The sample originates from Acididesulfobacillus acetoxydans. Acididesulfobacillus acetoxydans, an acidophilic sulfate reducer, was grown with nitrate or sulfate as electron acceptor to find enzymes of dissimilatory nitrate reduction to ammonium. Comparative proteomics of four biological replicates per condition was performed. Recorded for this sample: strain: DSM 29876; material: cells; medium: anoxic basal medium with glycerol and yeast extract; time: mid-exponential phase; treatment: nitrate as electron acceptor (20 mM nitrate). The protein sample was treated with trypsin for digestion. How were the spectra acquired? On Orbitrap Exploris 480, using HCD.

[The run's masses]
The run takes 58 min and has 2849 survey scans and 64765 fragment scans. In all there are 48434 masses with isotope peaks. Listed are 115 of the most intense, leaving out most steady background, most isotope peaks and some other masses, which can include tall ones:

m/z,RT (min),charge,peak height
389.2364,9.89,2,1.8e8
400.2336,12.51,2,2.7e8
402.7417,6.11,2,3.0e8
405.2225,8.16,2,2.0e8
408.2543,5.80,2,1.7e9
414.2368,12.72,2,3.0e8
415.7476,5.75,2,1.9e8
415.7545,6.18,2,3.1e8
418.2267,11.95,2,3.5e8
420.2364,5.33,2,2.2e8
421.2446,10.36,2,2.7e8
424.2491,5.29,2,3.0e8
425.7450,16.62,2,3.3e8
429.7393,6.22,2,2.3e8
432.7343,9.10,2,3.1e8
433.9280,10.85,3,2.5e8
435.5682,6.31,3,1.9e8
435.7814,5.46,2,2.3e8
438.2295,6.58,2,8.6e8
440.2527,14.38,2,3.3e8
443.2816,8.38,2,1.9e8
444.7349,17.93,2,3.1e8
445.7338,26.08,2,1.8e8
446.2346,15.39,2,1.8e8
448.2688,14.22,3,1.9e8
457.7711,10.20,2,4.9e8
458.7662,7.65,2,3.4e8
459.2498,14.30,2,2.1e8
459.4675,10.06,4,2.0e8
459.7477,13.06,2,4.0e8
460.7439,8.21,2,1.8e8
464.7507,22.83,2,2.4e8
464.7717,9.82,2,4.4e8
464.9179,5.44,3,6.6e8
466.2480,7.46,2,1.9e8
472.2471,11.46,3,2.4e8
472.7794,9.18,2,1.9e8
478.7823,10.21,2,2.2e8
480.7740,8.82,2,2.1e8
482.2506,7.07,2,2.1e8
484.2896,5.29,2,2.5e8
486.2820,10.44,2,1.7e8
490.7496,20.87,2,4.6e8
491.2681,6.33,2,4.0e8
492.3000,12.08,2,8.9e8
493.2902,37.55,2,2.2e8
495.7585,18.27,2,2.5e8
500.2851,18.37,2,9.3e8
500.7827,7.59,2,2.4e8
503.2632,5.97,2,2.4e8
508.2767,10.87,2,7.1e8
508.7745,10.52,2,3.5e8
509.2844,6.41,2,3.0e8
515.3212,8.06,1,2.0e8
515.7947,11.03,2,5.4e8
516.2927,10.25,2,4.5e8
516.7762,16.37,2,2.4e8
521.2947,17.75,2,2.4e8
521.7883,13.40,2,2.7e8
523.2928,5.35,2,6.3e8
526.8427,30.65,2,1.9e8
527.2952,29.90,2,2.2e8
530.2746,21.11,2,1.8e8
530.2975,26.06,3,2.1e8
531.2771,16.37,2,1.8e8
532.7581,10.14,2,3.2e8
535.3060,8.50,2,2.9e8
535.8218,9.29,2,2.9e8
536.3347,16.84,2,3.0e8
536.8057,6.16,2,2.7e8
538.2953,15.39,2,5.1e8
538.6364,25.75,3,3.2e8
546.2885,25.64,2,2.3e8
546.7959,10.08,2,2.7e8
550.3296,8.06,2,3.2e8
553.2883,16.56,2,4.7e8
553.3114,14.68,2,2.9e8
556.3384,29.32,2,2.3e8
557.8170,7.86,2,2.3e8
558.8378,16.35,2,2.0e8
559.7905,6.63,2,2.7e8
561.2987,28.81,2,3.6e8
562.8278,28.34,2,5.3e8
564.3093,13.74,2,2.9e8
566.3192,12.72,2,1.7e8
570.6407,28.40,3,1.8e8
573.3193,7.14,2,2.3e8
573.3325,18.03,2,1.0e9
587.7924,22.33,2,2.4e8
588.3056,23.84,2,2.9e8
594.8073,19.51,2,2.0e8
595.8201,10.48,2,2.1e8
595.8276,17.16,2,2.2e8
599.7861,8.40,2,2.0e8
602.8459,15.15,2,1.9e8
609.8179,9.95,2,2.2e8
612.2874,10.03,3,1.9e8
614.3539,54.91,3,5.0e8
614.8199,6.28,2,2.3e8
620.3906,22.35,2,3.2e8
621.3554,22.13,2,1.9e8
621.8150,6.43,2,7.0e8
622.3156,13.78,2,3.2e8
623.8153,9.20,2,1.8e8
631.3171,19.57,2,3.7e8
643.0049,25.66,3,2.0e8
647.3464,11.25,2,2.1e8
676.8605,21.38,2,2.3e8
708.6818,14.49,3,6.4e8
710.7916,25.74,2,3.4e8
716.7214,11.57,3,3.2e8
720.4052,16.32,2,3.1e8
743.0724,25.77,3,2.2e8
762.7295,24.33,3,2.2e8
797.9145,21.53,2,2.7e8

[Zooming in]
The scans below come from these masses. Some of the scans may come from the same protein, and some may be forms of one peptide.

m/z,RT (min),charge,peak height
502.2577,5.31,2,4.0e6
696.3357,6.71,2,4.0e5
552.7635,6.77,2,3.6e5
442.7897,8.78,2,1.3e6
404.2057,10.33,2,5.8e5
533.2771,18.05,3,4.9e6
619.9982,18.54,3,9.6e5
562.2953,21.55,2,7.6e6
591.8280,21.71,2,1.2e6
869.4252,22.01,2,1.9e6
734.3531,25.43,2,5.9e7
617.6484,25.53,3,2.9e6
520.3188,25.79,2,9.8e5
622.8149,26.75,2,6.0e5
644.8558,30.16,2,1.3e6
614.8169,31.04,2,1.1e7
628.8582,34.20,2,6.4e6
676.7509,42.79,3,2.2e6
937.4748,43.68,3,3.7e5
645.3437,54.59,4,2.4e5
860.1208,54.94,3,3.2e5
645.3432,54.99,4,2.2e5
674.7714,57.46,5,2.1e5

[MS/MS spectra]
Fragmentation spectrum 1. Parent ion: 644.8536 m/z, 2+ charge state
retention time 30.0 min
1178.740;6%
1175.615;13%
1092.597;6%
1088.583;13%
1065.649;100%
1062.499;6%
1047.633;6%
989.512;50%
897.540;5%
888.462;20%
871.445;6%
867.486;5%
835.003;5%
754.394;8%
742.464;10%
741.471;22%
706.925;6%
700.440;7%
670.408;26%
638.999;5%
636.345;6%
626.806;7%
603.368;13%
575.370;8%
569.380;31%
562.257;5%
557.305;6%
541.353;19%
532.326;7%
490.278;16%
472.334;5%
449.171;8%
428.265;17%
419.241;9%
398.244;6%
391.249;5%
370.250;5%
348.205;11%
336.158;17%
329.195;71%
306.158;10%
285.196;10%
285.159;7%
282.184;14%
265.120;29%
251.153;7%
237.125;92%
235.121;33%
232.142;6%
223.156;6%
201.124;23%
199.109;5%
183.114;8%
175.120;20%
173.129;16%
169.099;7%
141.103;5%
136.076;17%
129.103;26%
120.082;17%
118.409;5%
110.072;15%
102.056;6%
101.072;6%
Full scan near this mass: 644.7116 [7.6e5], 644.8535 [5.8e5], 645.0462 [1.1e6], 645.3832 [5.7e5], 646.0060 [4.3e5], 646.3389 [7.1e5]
Ion assignments:
y1 +R 175.120
y2 +G 232.142
y3 +P 329.195
y4 +V 428.265
y5 +L 541.353
y7 +W(diox)E 888.462
y8 +T 989.512
y9 +V 1088.583
y10 +S 1175.615
b2 +LS 201.124
y7-NH3 871.445
b2-H2O 183.114
b3-H2O 282.184
a2 173.129
parent-NH3²⁺ 636.345
int(TW(diox)E) 449.171
int(TW(diox)EL) 562.257
imm(E) 102.056
Proposed sequence: LSVTW(diox)ELVPGR
Confidence: 90%
Protein: Methylenetetrahydrofolate reductase (DEACI_0514, A0A8S0X389)

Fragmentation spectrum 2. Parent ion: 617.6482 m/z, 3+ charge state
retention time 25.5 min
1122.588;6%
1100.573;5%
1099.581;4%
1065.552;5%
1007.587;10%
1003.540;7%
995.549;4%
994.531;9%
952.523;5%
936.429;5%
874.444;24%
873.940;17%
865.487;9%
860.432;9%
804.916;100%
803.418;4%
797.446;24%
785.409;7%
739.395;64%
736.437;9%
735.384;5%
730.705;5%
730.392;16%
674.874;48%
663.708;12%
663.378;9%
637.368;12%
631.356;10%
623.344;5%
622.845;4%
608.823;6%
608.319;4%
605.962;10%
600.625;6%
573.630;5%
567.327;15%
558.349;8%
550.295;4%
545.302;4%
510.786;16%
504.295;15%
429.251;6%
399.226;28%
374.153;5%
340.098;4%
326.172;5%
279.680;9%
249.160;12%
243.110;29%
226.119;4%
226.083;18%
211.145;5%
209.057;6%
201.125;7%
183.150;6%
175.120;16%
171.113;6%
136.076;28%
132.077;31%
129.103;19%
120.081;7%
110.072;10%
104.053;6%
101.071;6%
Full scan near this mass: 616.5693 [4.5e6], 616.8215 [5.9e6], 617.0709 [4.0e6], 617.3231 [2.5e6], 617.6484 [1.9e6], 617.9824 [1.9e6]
Ion assignments:
y1 +R 175.120
y5 558.349
y5²⁺ 279.680
y8²⁺ +ALD 429.251
y9²⁺ +Y 510.786
y10²⁺ +L 567.327
y11²⁺ +Q 631.356
y12²⁺ +S 674.874
y13²⁺ +E 739.395
y14²⁺ +M 804.916
b2 +NQ 243.110
b3 +M 374.153
y9-NH3 1003.540
y11-NH3²⁺ 622.845
y13-H2O²⁺ 730.392
y15-NH3²⁺ 860.432
b2-NH3 226.083
imm(Q) 101.071
imm(M) 104.053
imm(Y) 136.076
y11-NH3²⁺ 13C 623.344
Proposed sequence: NQMESQLYALDRAGVR
Confidence: 99%
Protein: Methylenetetrahydrofolate reductase (DEACI_0514, A0A8S0X389)
Probable second peptide in the scan: LGAEEVSIVYR [z=2] - b2 171.113, y5 637.368, y6 736.437, y7 865.487, y8 994.531, y10 1122.588

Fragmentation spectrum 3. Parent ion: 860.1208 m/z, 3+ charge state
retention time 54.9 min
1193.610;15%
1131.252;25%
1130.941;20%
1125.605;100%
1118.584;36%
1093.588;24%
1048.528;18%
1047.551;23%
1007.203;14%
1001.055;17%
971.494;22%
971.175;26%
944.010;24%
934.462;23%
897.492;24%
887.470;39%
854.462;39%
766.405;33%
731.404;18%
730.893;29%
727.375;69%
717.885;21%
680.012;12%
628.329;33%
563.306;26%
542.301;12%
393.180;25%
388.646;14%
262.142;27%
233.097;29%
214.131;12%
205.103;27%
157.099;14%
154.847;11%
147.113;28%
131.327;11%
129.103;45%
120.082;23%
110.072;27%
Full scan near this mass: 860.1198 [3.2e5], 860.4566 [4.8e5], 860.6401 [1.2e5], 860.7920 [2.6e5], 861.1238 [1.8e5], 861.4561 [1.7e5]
Ion assignments:
y1 +K 147.113
y2 +D 262.142
y3 +M 393.180
y8 934.462
y9 +L 1047.551
y10 +A 1118.584
y11²⁺ +H 628.329
y13²⁺ +PT 727.375
b2 +GR 214.131
b8 897.492
b10 +LD 1125.605
b10²⁺ 563.306
b13²⁺ +PTH 730.893
b14²⁺ +A 766.405
b16²⁺ +LE 887.470
b17²⁺ +L 944.010
b20²⁺ +IAD 1093.588
y1-H2O 129.103
imm(H) 110.072
imm(F) 120.082
Proposed sequence: GRPKPVFDLDPTHALELIADMDK
Confidence: 99%
Protein: Methylenetetrahydrofolate reductase (DEACI_0514, A0A8S0X389)

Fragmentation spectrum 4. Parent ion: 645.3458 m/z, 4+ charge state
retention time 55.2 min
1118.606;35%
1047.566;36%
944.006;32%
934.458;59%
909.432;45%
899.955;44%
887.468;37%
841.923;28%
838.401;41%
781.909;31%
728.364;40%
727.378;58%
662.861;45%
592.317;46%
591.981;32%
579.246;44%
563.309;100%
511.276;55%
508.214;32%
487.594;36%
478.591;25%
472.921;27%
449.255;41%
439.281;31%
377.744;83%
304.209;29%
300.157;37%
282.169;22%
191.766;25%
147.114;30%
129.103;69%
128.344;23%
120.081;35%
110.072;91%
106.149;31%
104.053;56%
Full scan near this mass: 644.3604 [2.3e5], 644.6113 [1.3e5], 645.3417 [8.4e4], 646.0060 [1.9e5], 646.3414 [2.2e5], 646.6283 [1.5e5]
The same neutral mass as scan 3, in a different charge state and at about the same time. The peaks in common include scan 3's b10²⁺, b16²⁺, b17²⁺, y1, y8 and y13²⁺.
Ion assignments:
y1 +K 147.114
y4 +DMD 508.214
y5 +A 579.246
y8 +ELI 934.458
y13²⁺ 727.378
b4 439.281
b8²⁺ 449.255
b10²⁺ +LD 563.309
b13³⁺ +PTH 487.594
b14³⁺ +A 511.276
b16²⁺ +LE 887.468
b16³⁺ 591.981
b17²⁺ +L 944.006
y1-H2O 129.103
int(IAD) 300.157
imm(M) 104.053
imm(H) 110.072
imm(F) 120.081
b16³⁺ 13C 592.317
Proposed sequence: GRPKPVFDLDPTHALELIADMDK
Confidence: 99%
Protein: Methylenetetrahydrofolate reductase (DEACI_0514, A0A8S0X389)

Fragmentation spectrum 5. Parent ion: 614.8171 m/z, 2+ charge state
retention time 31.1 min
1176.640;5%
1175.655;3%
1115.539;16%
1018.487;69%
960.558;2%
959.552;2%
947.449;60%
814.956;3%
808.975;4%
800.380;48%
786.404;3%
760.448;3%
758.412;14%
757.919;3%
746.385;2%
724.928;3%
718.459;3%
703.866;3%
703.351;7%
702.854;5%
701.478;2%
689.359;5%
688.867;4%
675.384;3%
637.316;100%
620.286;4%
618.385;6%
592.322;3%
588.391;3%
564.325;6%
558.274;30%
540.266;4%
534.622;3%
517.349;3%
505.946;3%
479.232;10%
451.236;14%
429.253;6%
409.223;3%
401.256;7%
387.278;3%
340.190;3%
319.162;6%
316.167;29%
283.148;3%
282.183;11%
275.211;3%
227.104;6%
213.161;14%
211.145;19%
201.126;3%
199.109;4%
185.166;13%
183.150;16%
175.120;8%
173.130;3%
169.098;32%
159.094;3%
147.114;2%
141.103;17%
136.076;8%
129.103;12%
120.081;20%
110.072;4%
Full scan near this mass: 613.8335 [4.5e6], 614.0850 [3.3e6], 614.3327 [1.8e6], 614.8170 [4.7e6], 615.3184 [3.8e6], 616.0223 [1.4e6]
Ion assignments:
y1 +R 175.120
y3 +AY 409.223
y4 +M 540.266
y5 +P 637.316
y5²⁺ 319.162
y6 +Y 800.380
y7 +F 947.449
y8 +A 1018.487
y9 +P 1115.539
y9²⁺ 558.274
b2 +LP 211.145
b3 +A 282.183
b4 +F 429.253
b5 +Y 592.322
y5-NH3 620.286
a2 183.150
a4 401.256
a5 564.325
int(PA-CO) 141.103
int(PA) 169.098
int(PAF) 316.167
int(PAFY) 479.232
imm(F) 120.081
imm(Y) 136.076
Proposed sequence: LPAFYPMAYR
Confidence: 99%
Protein: Flagellar protein YcgR (DEACI_0252, A0A8S0X712)

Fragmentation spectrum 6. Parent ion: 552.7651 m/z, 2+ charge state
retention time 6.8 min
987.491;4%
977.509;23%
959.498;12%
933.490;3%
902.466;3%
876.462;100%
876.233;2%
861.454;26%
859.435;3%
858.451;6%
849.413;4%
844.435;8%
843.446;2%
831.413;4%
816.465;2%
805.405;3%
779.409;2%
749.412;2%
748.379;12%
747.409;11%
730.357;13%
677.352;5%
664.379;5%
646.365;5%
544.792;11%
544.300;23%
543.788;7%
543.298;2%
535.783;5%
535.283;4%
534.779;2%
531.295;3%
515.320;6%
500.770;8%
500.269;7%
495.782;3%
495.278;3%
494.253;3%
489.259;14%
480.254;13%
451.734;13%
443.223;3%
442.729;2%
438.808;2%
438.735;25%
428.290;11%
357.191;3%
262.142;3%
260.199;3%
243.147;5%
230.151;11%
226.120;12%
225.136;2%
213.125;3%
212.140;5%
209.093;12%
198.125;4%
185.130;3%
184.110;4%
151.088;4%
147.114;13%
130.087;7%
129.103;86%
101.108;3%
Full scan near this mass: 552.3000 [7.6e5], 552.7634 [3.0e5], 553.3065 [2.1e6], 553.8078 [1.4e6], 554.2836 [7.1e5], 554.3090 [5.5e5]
Ion assignments:
y1 +K 147.114
y2 +D 262.142
y7 677.352
y8 +Q 805.405
y9 +P 902.466
y9²⁺ 451.734
y1-H2O 129.103
y1-NH3 130.087
y9-H2O²⁺ 442.729
y9-NH3²⁺ 443.223
imm(K) 101.108
Proposed sequence: SDPQTGSLGDK
Confidence: 90%
Protein: Major facilitator super MFS 1 (DEACI_1550, A0A8S0XXB1)
Probable second peptide in the scan: NKNTMSPALK [z=2] - b2 243.147, y2 260.199, b3 357.191, y4 428.290, y5 515.320, y6 646.365, y7 747.409, y8 861.454

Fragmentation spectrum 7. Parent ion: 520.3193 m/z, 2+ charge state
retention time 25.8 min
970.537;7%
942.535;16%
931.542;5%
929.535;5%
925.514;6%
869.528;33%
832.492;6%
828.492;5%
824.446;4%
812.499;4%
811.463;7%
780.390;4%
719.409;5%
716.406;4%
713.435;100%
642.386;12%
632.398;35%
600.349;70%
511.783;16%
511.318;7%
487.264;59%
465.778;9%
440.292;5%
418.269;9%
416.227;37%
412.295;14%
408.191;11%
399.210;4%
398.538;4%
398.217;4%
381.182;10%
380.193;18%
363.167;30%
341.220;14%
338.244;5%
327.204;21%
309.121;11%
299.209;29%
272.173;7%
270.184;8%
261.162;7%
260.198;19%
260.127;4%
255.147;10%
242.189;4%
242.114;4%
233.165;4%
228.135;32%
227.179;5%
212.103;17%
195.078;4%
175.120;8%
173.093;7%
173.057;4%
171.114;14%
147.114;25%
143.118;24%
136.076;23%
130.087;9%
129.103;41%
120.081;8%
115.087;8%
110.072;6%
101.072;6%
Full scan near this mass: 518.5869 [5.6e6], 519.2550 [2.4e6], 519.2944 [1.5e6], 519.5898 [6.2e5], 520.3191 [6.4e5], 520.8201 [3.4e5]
Ion assignments:
y1 +R 175.120
y2 +P 272.173
y4 +GS 416.227
y5 +A 487.264
y6 +L 600.349
y7 +L 713.435
y8 +V 812.499
y9 +G 869.528
b2 +GL 171.114
b3 +G 228.135
b4 +V 327.204
b5 +L 440.292
y2-NH3 255.147
y4-H2O 398.217
a2 143.118
a4 299.209
a5 412.295
parent-H2O²⁺ 511.318
int(LL) 227.179
int(GSP) 242.114
int(LGV) 270.184
Proposed sequence: GLGVLLAGSPR
Confidence: 99%
Protein: Calcium-transporting ATPase (DEACI_1038, A0A8S0Y282)

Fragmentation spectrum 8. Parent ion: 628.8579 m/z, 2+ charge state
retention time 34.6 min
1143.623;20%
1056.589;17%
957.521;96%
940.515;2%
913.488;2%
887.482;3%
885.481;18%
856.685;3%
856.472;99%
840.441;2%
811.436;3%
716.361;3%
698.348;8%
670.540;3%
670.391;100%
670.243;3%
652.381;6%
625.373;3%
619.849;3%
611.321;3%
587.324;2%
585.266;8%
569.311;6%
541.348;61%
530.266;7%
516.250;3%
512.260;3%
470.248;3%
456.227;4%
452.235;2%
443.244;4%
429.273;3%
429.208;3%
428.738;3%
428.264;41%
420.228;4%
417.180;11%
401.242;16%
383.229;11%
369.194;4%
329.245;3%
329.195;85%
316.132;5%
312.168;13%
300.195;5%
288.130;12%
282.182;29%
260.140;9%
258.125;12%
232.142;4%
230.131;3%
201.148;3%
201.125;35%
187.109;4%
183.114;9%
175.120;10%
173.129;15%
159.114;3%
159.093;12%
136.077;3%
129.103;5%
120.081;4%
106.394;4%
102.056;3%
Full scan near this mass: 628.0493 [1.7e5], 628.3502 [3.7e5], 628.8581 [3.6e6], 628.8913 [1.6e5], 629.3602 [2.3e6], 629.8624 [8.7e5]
Relative to scan 1, the neutral mass is about 31.99 Da lighter. Recurring here: scan 1's b2, y1, y2, y3, y4 and y5. Moved by the same mass: that scan's y7 to 856.472, y8 to 957.521, y9 to 1056.589, y10 to 1143.623.
Ion assignments:
y1 +R 175.120
y2 +G 232.142
y3 +P 329.195
y4 +V 428.264
y5 +L 541.348
y6 +E 670.391
y7 +W 856.472
y7²⁺ 428.738
y8 +T 957.521
y9 +V 1056.589
y10 +S 1143.623
b2 +LS 201.125
b3 +V 300.195
b4 +T 401.242
b5 +W 587.324
b6 +E 716.361
y3-NH3 312.168
y6-H2O 652.381
y7-NH3²⁺ 420.228
b2-H2O 183.114
b3-H2O 282.182
b4-H2O 383.229
b5-H2O 569.311
b6-H2O 698.348
b7-H2O 811.436
a2 173.129
parent-H2O²⁺ 619.849
int(SV-CO) 159.114
int(SV) 187.109
int(WE) 316.132
int(TWE) 417.180
int(VTWE) 516.250
int(TWEL) 530.266
imm(E) 102.056
imm(W) 159.093
Proposed sequence: LSVTWELVPGR
Confidence: 99%
Protein: Methylenetetrahydrofolate reductase (DEACI_0514, A0A8S0X389)

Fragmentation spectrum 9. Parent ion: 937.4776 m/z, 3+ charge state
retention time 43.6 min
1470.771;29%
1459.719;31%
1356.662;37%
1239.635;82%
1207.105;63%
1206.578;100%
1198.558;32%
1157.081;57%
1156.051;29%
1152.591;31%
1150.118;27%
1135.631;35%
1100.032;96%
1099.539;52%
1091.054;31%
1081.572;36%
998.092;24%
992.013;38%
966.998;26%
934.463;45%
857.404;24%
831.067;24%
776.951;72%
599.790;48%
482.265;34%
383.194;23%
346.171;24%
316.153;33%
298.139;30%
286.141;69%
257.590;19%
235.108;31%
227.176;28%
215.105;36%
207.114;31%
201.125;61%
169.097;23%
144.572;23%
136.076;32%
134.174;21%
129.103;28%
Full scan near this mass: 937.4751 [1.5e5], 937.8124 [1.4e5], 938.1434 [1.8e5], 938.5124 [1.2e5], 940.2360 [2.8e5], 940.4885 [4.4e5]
Ion assignments:
y9 1081.572
y10 +A 1152.591
y11 +S 1239.635
y21²⁺ 1099.539
y22²⁺ +I 1156.051
y23²⁺ +T 1206.578
b2 +VD 215.105
b3 +A 286.141
y1-H2O 129.103
b5-H2O 482.265
imm(Y) 136.076
y21²⁺ 13C 1100.032
Proposed sequence: VDALTITDNPGGNPAISADYLGMEILK with a sodium ion in place of a proton (+21.982 Da); the site is not settled
Confidence: 40%
Protein: Methylenetetrahydrofolate reductase (DEACI_0514, A0A8S0X389), if the peptide is right

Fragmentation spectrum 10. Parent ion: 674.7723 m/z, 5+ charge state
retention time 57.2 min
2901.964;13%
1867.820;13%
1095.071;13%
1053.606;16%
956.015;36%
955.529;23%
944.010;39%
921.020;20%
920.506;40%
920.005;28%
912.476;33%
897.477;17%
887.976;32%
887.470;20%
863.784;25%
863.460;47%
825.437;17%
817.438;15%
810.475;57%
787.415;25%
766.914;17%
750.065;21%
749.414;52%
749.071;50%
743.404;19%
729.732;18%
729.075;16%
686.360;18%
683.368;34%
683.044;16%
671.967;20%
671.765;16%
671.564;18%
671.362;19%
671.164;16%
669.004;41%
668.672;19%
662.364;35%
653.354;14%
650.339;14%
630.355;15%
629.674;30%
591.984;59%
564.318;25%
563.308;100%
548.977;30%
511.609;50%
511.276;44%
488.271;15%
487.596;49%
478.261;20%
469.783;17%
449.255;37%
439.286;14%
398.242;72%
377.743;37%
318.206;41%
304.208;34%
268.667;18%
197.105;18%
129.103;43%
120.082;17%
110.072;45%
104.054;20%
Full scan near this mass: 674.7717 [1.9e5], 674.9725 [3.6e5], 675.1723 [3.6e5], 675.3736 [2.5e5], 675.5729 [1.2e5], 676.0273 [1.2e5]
Against scan 4, the neutral mass is about 791.47 Da heavier. Recurring here: scan 4's b4, b8²⁺, b10²⁺, b13³⁺, b14³⁺, b16²⁺, b16³⁺ and b17²⁺.
Ion assignments:
y4 398.242
y8 810.475
y9²⁺ +K 469.783
y10 +D 1053.606
y12²⁺ +DM 650.339
y16²⁺ 863.460
y17²⁺ +L 920.005
y18²⁺ +A 955.529
y19³⁺ +H 683.044
y21³⁺ +PT 749.071
y22³⁺ +D 787.415
y25³⁺ +FDL 912.476
b4 439.286
b5²⁺ +P 268.667
b6²⁺ +V 318.206
b8²⁺ +FD 449.255
b10²⁺ +LD 563.308
b12²⁺ +PT 662.364
b13³⁺ +H 487.596
b14³⁺ +A 511.276
b15³⁺ +L 548.977
b16²⁺ +E 887.470
b16³⁺ 591.984
b17²⁺ +L 944.010
b17³⁺ 629.674
y1-H2O 129.103
b2-NH3 197.105
b12-H2O²⁺ 653.354
parent-H2O⁵⁺ 671.164
parent-NH3⁵⁺ 671.362
imm(M) 104.054
imm(H) 110.072
imm(F) 120.082
b14³⁺ 13C 511.609
parent-NH3⁵⁺ 13C 671.564
parent-NH3⁵⁺ 13C2 671.765
parent-NH3⁵⁺ 13C3 671.967
b16²⁺ 13C 887.976
y17²⁺ 13C 920.506
Proposed sequence: GRPKPVFDLDPTHALELIADMDKGLEIPGPK
Confidence: 90%
Protein: Methylenetetrahydrofolate reductase (DEACI_0514, A0A8S0X389)

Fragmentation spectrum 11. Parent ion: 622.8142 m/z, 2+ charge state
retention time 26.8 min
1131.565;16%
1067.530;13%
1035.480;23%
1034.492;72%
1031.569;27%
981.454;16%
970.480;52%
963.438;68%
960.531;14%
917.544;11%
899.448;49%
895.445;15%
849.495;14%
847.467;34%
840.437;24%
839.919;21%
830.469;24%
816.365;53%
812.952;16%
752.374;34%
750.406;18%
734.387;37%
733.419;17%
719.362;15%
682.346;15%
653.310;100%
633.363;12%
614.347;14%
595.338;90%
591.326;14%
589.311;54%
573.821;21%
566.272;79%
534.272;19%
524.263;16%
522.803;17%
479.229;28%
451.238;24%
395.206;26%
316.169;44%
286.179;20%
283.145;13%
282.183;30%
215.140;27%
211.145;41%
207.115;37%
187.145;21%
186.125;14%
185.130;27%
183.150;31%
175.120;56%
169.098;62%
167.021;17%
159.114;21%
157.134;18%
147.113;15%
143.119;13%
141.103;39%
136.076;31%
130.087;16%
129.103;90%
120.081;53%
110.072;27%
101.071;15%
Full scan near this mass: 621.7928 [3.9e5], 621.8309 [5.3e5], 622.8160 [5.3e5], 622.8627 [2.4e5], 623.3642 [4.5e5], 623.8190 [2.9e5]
Relative to scan 5, the neutral mass is about 15.99 Da heavier. Shared peaks include scan 5's b2, b3 and y1. Shifted by that mass, divided by the ion's charge: that scan's y5 to 653.310, y6 to 816.365, y7 to 963.438, y8 to 1034.492, y9²⁺ to 566.272.
Ion assignments:
y1 +R 175.120
y5 653.310
y6 +Y 816.365
y7 +F 963.438
y8 +A 1034.492
y9²⁺ +P 566.272
b2 +LP 211.145
b3 +A 282.183
y5-CH4SO 589.311
y6-CH4SO 752.374
y7-CH4SO 899.448
y8-CH4SO 970.480
y9-CH4SO 1067.530
y9-CH4SO²⁺ 534.272
a2 183.150
int(PAF) 316.169
int(PAFY) 479.229
imm(F) 120.081
imm(Y) 136.076
Proposed sequence: LPAFYPM(ox)AYR
Confidence: 99%
Protein: Flagellar protein YcgR (DEACI_0252, A0A8S0X712)

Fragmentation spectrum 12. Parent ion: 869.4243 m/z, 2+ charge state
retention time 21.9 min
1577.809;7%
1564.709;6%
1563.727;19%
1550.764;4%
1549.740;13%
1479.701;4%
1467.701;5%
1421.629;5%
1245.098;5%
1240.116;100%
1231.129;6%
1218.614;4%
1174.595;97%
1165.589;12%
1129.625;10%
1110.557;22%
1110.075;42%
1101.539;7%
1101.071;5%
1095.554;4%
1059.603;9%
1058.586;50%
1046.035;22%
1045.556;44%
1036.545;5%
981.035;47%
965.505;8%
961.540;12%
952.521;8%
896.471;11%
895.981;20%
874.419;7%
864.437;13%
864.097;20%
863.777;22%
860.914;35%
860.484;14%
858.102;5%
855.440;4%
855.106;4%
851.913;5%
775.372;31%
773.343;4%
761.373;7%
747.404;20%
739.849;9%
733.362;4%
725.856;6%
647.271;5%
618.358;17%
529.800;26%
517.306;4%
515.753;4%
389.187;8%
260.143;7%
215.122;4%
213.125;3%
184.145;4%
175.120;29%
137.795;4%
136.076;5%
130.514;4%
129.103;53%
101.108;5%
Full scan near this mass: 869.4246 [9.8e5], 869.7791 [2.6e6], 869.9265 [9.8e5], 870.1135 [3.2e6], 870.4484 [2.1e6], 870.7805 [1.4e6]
Ion assignments:
y1 +R 175.120
y8 965.505
y12 1467.701
b6 773.343
b13 1563.727
parent-NH3²⁺ 860.914
imm(Y) 136.076
Proposed sequence: NRNQMESQLYALDR
Confidence: 60%
Protein: Methylenetetrahydrofolate reductase (DEACI_0514, A0A8S0X389), if the peptide is right

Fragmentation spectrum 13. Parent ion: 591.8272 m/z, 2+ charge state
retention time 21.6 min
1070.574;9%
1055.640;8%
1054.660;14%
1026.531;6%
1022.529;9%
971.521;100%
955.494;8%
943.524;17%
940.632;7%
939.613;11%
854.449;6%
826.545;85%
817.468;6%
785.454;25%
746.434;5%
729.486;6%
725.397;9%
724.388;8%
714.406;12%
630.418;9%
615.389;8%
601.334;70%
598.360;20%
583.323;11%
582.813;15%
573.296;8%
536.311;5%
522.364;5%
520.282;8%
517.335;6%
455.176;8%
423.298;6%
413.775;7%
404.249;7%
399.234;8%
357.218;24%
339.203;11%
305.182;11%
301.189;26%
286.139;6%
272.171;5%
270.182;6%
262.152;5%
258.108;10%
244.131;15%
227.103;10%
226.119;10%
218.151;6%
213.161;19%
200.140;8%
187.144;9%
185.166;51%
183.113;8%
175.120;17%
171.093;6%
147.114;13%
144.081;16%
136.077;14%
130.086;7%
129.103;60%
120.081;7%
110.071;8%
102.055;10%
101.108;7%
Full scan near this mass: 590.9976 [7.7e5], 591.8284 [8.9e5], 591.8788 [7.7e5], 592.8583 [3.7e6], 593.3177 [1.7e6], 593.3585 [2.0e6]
Ion assignments:
y1 +K 147.114
y3 +PG 301.189
y6 +PSL 598.360
y9 +EDL 955.494
y1-H2O 129.103
y1-NH3 130.086
b4-NH3 455.176
a2 200.140
parent-H2O²⁺ 582.813
imm(K) 101.108
imm(E) 102.055
Proposed sequence: QVEDLPSLPGK
Confidence: 90%
Protein: Calcium-transporting ATPase (DEACI_1038, A0A8S0Y282)
Probable second peptide in the scan: KDIPVLLVSAK [z=2] - y2 218.151, b2 244.131, y3 305.182, y4 404.249, y5 517.335, y6 630.418, y7 729.486, y8 826.545

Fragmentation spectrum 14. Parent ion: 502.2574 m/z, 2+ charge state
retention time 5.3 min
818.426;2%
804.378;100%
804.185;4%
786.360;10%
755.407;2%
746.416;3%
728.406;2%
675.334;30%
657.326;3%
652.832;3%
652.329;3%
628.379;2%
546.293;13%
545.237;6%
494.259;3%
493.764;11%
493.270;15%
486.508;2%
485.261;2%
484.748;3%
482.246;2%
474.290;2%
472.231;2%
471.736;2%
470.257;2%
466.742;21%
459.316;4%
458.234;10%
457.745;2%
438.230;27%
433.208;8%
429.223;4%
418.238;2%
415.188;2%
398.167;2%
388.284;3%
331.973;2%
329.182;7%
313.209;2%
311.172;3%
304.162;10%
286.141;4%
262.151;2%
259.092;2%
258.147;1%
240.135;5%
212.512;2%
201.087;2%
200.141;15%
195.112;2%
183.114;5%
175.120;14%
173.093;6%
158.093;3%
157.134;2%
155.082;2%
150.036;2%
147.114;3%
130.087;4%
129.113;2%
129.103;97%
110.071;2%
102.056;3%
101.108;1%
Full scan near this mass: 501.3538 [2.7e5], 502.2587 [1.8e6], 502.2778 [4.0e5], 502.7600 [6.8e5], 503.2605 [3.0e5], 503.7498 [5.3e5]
Ion assignments:
y1 +R 175.120
y2 +E 304.162
y3 +E 433.208
y4 +I 546.293
y5 +E 675.334
y6 +E 804.378
y7²⁺ +K 466.742
b2 +AK 200.141
b3 +E 329.182
b4 +E 458.234
y1-NH3 158.093
y5-H2O 657.326
y6-H2O 786.360
b2-NH3 183.114
b3-H2O 311.172
int(KE-H2O) 240.135
int(KE) 258.147
int(EE) 259.092
imm(K) 101.108
imm(E) 102.056
imm(R) 129.113
Proposed sequence: AKEEIEER
Confidence: 99%
Protein: Flagellar protein YcgR (DEACI_0252, A0A8S0X712)

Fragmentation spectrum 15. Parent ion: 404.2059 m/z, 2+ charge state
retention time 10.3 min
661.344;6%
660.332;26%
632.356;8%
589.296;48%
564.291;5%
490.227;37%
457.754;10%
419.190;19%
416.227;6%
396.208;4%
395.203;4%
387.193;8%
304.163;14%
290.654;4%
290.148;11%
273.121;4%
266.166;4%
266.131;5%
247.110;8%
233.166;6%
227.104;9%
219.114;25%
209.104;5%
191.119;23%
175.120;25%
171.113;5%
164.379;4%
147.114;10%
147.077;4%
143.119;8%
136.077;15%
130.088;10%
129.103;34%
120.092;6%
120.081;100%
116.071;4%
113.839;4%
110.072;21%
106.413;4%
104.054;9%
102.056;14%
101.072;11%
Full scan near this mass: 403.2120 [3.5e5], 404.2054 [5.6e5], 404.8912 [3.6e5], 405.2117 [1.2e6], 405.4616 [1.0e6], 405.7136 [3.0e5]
Ion assignments:
y1 +R 175.120
y2 +D 290.148
y3 +E 419.190
y4 +A 490.227
y5 +V 589.296
y6 +A 660.332
b2 +FA 219.114
y2-NH3 273.121
a2 191.119
parent-H2O²⁺ 395.203
int(AV-CO) 143.119
int(AV) 171.113
imm(E) 102.056
imm(F) 120.081
Proposed sequence: FAVAEDR
Confidence: 99%
Protein: Calcium-transporting ATPase (DEACI_1038, A0A8S0Y282)

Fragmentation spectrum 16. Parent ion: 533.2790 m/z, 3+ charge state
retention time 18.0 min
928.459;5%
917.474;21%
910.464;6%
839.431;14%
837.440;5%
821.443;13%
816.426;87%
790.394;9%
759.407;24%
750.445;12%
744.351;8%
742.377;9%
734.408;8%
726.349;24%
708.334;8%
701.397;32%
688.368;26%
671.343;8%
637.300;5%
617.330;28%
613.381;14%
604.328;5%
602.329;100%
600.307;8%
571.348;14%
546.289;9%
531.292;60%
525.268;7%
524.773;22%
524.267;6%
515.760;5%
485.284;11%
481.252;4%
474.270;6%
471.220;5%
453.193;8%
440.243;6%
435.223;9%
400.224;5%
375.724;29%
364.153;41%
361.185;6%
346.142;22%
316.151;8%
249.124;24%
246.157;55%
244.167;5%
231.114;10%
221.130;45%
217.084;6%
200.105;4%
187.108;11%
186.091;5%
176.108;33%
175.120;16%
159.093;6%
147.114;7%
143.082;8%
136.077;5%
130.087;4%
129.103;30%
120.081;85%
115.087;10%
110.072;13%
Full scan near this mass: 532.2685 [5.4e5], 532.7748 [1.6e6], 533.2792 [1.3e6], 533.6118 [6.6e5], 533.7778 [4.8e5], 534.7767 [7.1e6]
Ion assignments: nothing assigned
Proposed sequence: none found

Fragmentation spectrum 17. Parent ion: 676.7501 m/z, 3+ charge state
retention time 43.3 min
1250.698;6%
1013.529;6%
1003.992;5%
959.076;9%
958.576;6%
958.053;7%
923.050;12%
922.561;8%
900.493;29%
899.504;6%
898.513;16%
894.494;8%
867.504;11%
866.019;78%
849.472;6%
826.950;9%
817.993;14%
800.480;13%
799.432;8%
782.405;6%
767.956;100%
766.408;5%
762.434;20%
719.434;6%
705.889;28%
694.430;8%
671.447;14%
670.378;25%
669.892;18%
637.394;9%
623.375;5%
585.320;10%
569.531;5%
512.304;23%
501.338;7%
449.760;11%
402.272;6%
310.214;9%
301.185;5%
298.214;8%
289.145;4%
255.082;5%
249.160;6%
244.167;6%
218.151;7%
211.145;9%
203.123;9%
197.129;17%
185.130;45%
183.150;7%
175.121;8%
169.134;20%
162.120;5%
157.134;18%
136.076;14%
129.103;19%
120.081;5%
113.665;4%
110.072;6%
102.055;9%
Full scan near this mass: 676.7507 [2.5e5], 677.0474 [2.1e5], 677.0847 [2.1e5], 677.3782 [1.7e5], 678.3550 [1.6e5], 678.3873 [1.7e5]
Ion assignments:
y1 +R 175.121
y6 799.432
y7 +V 898.513
y7²⁺ 449.760
y8 +D 1013.529
y11²⁺ +LVL 669.892
y12²⁺ +V 719.434
y13²⁺ +P 767.956
y15²⁺ +PV 866.019
y16²⁺ +L 922.561
b2 +IA 185.130
b3 +L 298.214
y6-NH3 782.405
a2 157.134
int(PV-CO) 169.134
int(LP-CO) 183.150
int(PV) 197.129
int(LP) 211.145
int(LPV) 310.214
int(PVLVLD) 637.394
imm(E) 102.055
Proposed sequence: IALPVPVLVLDVPEEIRR
Confidence: 99%
Protein: Flagellar protein YcgR (DEACI_0252, A0A8S0X712)

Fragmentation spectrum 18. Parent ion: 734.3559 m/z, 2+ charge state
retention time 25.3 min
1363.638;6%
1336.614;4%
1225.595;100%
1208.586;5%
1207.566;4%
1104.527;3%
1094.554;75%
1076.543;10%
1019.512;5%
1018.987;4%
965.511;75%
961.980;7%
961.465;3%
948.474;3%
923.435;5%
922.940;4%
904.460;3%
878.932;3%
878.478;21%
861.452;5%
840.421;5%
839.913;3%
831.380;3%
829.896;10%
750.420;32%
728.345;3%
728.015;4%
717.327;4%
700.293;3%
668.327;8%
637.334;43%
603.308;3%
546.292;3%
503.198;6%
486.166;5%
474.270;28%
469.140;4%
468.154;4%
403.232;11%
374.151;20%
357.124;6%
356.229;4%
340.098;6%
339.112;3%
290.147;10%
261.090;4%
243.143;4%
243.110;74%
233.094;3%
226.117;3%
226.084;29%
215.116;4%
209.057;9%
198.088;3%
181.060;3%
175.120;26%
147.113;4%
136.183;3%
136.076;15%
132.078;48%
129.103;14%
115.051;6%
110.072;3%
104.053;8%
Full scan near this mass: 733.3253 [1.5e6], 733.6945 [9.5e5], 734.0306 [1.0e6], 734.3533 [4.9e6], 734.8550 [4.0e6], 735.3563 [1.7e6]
Against scan 2, this peptide measures about 383.23 Da lighter. Recurring here: that scan's b2, b3 and y1.
Ion assignments:
y1 +R 175.120
y2 +D 290.147
y3 +L 403.232
y4 +A 474.270
y5 +Y 637.334
y6 +L 750.420
y7 +Q 878.478
y8 +S 965.511
y9 +E 1094.554
y10 +M 1225.595
b2 +NQ 243.110
b3 +M 374.151
b4 +E 503.198
y7-NH3 861.452
y9-H2O 1076.543
y11-H2O²⁺ 668.327
b2-NH3 226.084
b3-NH3 357.124
b4-NH3 486.166
a2 215.116
int(ME) 261.090
imm(M) 104.053
imm(Y) 136.076
Proposed sequence: NQMESQLYALDR
Confidence: 99%
Protein: Methylenetetrahydrofolate reductase (DEACI_0514, A0A8S0X389)

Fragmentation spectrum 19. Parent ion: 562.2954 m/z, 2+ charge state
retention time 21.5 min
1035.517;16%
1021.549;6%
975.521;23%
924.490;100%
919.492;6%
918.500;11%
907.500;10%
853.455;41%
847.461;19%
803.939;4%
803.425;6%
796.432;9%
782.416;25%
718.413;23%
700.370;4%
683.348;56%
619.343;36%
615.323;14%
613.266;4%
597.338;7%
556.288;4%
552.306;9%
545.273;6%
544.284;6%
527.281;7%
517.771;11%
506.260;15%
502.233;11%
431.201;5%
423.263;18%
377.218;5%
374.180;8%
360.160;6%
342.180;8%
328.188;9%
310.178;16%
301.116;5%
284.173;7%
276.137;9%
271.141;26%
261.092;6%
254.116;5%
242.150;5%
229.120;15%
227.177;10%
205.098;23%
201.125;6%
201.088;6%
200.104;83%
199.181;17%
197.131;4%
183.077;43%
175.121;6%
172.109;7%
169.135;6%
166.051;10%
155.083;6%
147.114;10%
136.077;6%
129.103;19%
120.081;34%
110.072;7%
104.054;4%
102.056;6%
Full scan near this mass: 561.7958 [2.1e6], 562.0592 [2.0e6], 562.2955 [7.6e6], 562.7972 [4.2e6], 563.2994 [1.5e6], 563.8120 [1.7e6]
Ion assignments:
y1 +K 147.114
y2 +Y 310.178
y3 +L 423.263
y4 +E 552.306
y5 +M 683.348
y6 +V 782.416
y7 +A 853.455
y8 +A 924.490
b2 +AQ 200.104
b3 +A 271.141
b4 +A 342.180
y1-H2O 129.103
y9-NH3 1035.517
y9-H2O²⁺ 517.771
b2-NH3 183.077
b3-NH3 254.116
a2 172.109
int(AAV) 242.150
int(ME) 261.092
int(VME) 360.160
int(MEL) 374.180
int(AVME) 431.201
imm(E) 102.056
imm(M) 104.054
imm(Y) 136.077
Proposed sequence: AQAAVMELYK
Confidence: 99%
Protein: Membrane insertase OXA1/ALB3/YidC (DEACI_0448, A0A8S0W6G3)
Probable second peptide in the scan: FGAEVLETTR [z=2] - y1 175.121, b2 205.098, b3 276.137, y3 377.218, y4 506.260, y5 619.343, y6 718.413, y7 847.461, y8 918.500, y9 975.521

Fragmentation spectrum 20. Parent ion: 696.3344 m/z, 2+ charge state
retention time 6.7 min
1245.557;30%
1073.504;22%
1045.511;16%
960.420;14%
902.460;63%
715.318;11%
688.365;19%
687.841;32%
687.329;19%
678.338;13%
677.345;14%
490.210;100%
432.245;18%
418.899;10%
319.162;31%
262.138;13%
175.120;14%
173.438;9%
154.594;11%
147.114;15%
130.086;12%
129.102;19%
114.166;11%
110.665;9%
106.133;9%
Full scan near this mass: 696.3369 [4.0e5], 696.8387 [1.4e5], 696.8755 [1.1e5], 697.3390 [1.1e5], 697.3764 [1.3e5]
Relative to scan 6, the neutral mass is about 287.14 Da heavier. Shared peaks include scan 6's y1, y2, y7 and y9.
Ion assignments:
y1 +K 147.114
y2 +D 262.138
y3 +G 319.162
y4 +L 432.245
y7 +TGS 677.345
y9 +PQ 902.460
b4 490.210
b6 +PQ 715.318
b9 +TGS 960.420
b10 +L 1073.504
b12 +GD 1245.557
y1-H2O 129.102
y1-NH3 130.086
a10 1045.511
parent-H2O²⁺ 687.329
Proposed sequence: MRSDPQTGSLGDK
Confidence: 99%
Protein: Major facilitator super MFS 1 (DEACI_1550, A0A8S0XXB1)

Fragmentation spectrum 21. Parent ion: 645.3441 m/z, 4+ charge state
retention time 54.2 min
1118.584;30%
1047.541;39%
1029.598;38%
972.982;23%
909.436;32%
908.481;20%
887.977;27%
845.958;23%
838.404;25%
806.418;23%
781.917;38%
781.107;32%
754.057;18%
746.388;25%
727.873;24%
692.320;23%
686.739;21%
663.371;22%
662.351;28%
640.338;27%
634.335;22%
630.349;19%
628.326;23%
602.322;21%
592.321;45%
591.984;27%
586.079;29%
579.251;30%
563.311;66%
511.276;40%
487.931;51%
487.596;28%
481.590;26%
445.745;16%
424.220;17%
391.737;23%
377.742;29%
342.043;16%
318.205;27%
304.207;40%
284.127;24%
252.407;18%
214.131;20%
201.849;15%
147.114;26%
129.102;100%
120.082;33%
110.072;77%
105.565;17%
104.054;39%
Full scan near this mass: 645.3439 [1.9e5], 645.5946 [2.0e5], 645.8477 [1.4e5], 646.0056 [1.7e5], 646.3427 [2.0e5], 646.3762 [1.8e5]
The same neutral mass as scan 3, at another charge. The peaks in common include scan 3's b2, b10²⁺, y1, y9, y10 and y11²⁺.
Ion assignments:
y1 +K 147.114
y5 579.251
y9 1047.541
y10 +A 1118.584
y11²⁺ +H 628.326
b2 +GR 214.131
b6²⁺ 318.205
b7²⁺ +F 391.737
b10²⁺ +DLD 563.311
b12²⁺ +PT 662.351
b13³⁺ +H 487.596
b14³⁺ +A 511.276
b16³⁺ +LE 591.984
y1-H2O 129.102
imm(M) 104.054
imm(H) 110.072
imm(F) 120.082
b16³⁺ 13C 592.321
Proposed sequence: GRPKPVFDLDPTHALELIADMDK
Confidence: 99%
Protein: Methylenetetrahydrofolate reductase (DEACI_0514, A0A8S0X389)

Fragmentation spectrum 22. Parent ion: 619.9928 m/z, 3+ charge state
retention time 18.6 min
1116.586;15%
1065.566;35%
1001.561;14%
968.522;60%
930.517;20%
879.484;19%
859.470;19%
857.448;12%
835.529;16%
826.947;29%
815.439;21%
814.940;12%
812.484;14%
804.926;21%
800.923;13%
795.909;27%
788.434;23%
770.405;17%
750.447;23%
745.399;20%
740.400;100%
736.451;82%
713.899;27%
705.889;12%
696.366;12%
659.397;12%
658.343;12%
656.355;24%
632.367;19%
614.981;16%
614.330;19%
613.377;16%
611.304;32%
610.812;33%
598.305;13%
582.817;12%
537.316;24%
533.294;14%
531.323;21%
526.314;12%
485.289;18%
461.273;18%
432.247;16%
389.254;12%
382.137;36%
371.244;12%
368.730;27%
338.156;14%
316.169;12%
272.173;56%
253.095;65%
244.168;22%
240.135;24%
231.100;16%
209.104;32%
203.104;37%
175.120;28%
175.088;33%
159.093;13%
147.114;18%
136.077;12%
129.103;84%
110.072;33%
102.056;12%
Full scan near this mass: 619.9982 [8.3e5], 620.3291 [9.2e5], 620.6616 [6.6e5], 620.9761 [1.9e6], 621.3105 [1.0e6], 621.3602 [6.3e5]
Ion assignments:
y1 +K 147.114
y4 +KGG 389.254
y6 +AA 531.323
y7 +Q 659.397
y8 +E 788.434
y9 +A 859.470
y10 +A 930.517
y17²⁺ 800.923
b8 857.448
y1-H2O 129.103
b2-H2O 240.135
a1 102.056
parent-NH3³⁺ 614.330
Proposed sequence: EKAQESALAAAEQAAKGGK
Confidence: 90%
Protein: Methylenetetrahydrofolate reductase (DEACI_0514, A0A8S0X389)
Probable second peptide in the scan: DHEPAFVWEHKNPVR [z=3] - y1 175.120, b2 253.095, y3 371.244, b3 382.137, y4 485.289, y6 750.447, y7 879.484, y8 1065.566

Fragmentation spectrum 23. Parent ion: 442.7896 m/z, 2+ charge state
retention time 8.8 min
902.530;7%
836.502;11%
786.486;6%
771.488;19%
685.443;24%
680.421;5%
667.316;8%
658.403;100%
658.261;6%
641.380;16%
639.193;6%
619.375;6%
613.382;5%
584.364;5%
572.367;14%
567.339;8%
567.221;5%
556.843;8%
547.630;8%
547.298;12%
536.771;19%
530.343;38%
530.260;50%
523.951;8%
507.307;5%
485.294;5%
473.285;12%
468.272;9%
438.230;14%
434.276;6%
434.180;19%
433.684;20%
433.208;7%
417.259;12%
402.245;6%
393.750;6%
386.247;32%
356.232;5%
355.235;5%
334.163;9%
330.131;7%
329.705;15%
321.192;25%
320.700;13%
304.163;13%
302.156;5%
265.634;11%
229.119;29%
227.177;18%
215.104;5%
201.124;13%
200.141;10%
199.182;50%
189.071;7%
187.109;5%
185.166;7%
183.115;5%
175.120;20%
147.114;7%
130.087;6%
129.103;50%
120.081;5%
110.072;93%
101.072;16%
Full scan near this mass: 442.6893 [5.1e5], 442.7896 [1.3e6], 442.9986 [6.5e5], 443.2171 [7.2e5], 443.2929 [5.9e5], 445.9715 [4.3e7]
Ion assignments:
y1 +K 147.114
y3 +NR 417.259
y4 +I 530.343
y5 +Q 658.403
y5²⁺ 329.705
y6 +L 771.488
y6²⁺ 386.247
b2 +LL 227.177
b3 +Q 355.235
y1-H2O 129.103
y1-NH3 130.087
y5-NH3 641.380
y5-NH3²⁺ 321.192
a2 199.182
parent-NH3²⁺ 434.276
imm(Q) 101.072
Proposed sequence: LLQINRK
Confidence: 85%
Protein: Indolepyruvate oxidoreductase subunit IorB (DEACI_1778, A0A8S0Y2S6)

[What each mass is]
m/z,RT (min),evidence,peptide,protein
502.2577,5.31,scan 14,AKEEIEER,Flagellar protein YcgR (A0A8S0X712)
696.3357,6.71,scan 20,MRSDPQTGSLGDK,Major facilitator super MFS 1 (A0A8S0XXB1)
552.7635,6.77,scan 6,SDPQTGSLGDK,Major facilitator super MFS 1 (A0A8S0XXB1)
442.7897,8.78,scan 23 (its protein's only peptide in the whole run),LLQINRK,Indolepyruvate oxidoreductase subunit IorB (A0A8S0Y2S6) (rests on one peptide)
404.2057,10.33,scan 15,FAVAEDR,Calcium-transporting ATPase (A0A8S0Y282)
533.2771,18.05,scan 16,unknown,-
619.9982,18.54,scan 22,EKAQESALAAAEQAAKGGK,Methylenetetrahydrofolate reductase (A0A8S0X389)
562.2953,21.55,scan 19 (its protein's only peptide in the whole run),AQAAVMELYK,Membrane insertase OXA1/ALB3/YidC (A0A8S0W6G3) (rests on one peptide)
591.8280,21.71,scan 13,QVEDLPSLPGK,Calcium-transporting ATPase (A0A8S0Y282)
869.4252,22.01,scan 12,NRNQMESQLYALDR (uncertain),"Methylenetetrahydrofolate reductase (A0A8S0X389), if the peptide is right"
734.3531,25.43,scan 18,NQMESQLYALDR,Methylenetetrahydrofolate reductase (A0A8S0X389)
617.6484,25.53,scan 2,NQMESQLYALDRAGVR,Methylenetetrahydrofolate reductase (A0A8S0X389)
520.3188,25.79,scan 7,GLGVLLAGSPR,Calcium-transporting ATPase (A0A8S0Y282)
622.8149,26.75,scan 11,LPAFYPM(ox)AYR,Flagellar protein YcgR (A0A8S0X712)
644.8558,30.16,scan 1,LSVTW(diox)ELVPGR,Methylenetetrahydrofolate reductase (A0A8S0X389)
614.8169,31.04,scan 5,LPAFYPMAYR,Flagellar protein YcgR (A0A8S0X712)
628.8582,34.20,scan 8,LSVTWELVPGR,Methylenetetrahydrofolate reductase (A0A8S0X389)
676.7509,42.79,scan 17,IALPVPVLVLDVPEEIRR,Flagellar protein YcgR (A0A8S0X712)
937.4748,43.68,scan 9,VDALTITDNPGGNPAISADYLGMEILK + a sodium ion in place of a proton (+21.982 Da) (site open) (only a guess),"Methylenetetrahydrofolate reductase (A0A8S0X389), if the peptide is right"
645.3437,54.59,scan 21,GRPKPVFDLDPTHALELIADMDK,Methylenetetrahydrofolate reductase (A0A8S0X389)
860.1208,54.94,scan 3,GRPKPVFDLDPTHALELIADMDK,Methylenetetrahydrofolate reductase (A0A8S0X389)
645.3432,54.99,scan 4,GRPKPVFDLDPTHALELIADMDK,Methylenetetrahydrofolate reductase (A0A8S0X389)
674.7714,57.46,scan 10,GRPKPVFDLDPTHALELIADMDKGLEIPGPK,Methylenetetrahydrofolate reductase (A0A8S0X389)

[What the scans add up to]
- Scans 1, 2, 3, 4, 8, 10, 18, 21 and 22: 6 peptides of Methylenetetrahydrofolate reductase (DEACI_0514, A0A8S0X389). These scans cover residues 15-25, 29-47, 91-106 and 122-152 of its 517 residues. Scans 9 and 12 may belong here too.
- Scans 5, 11, 14 and 17: 3 peptides of Flagellar protein YcgR (DEACI_0252, A0A8S0X712). These scans cover residues 79-96, 105-114 and 141-148 of its 214 residues.
- Scans 6 and 20: 2 peptides of Major facilitator super MFS 1 (DEACI_1550, A0A8S0XXB1). These scans cover residues 1-13 of its 572 residues.
- Scans 7, 13 and 15: 3 peptides of Calcium-transporting ATPase (DEACI_1038, A0A8S0Y282). These scans cover residues 191-201, 304-314 and 769-775 of its 1677 residues.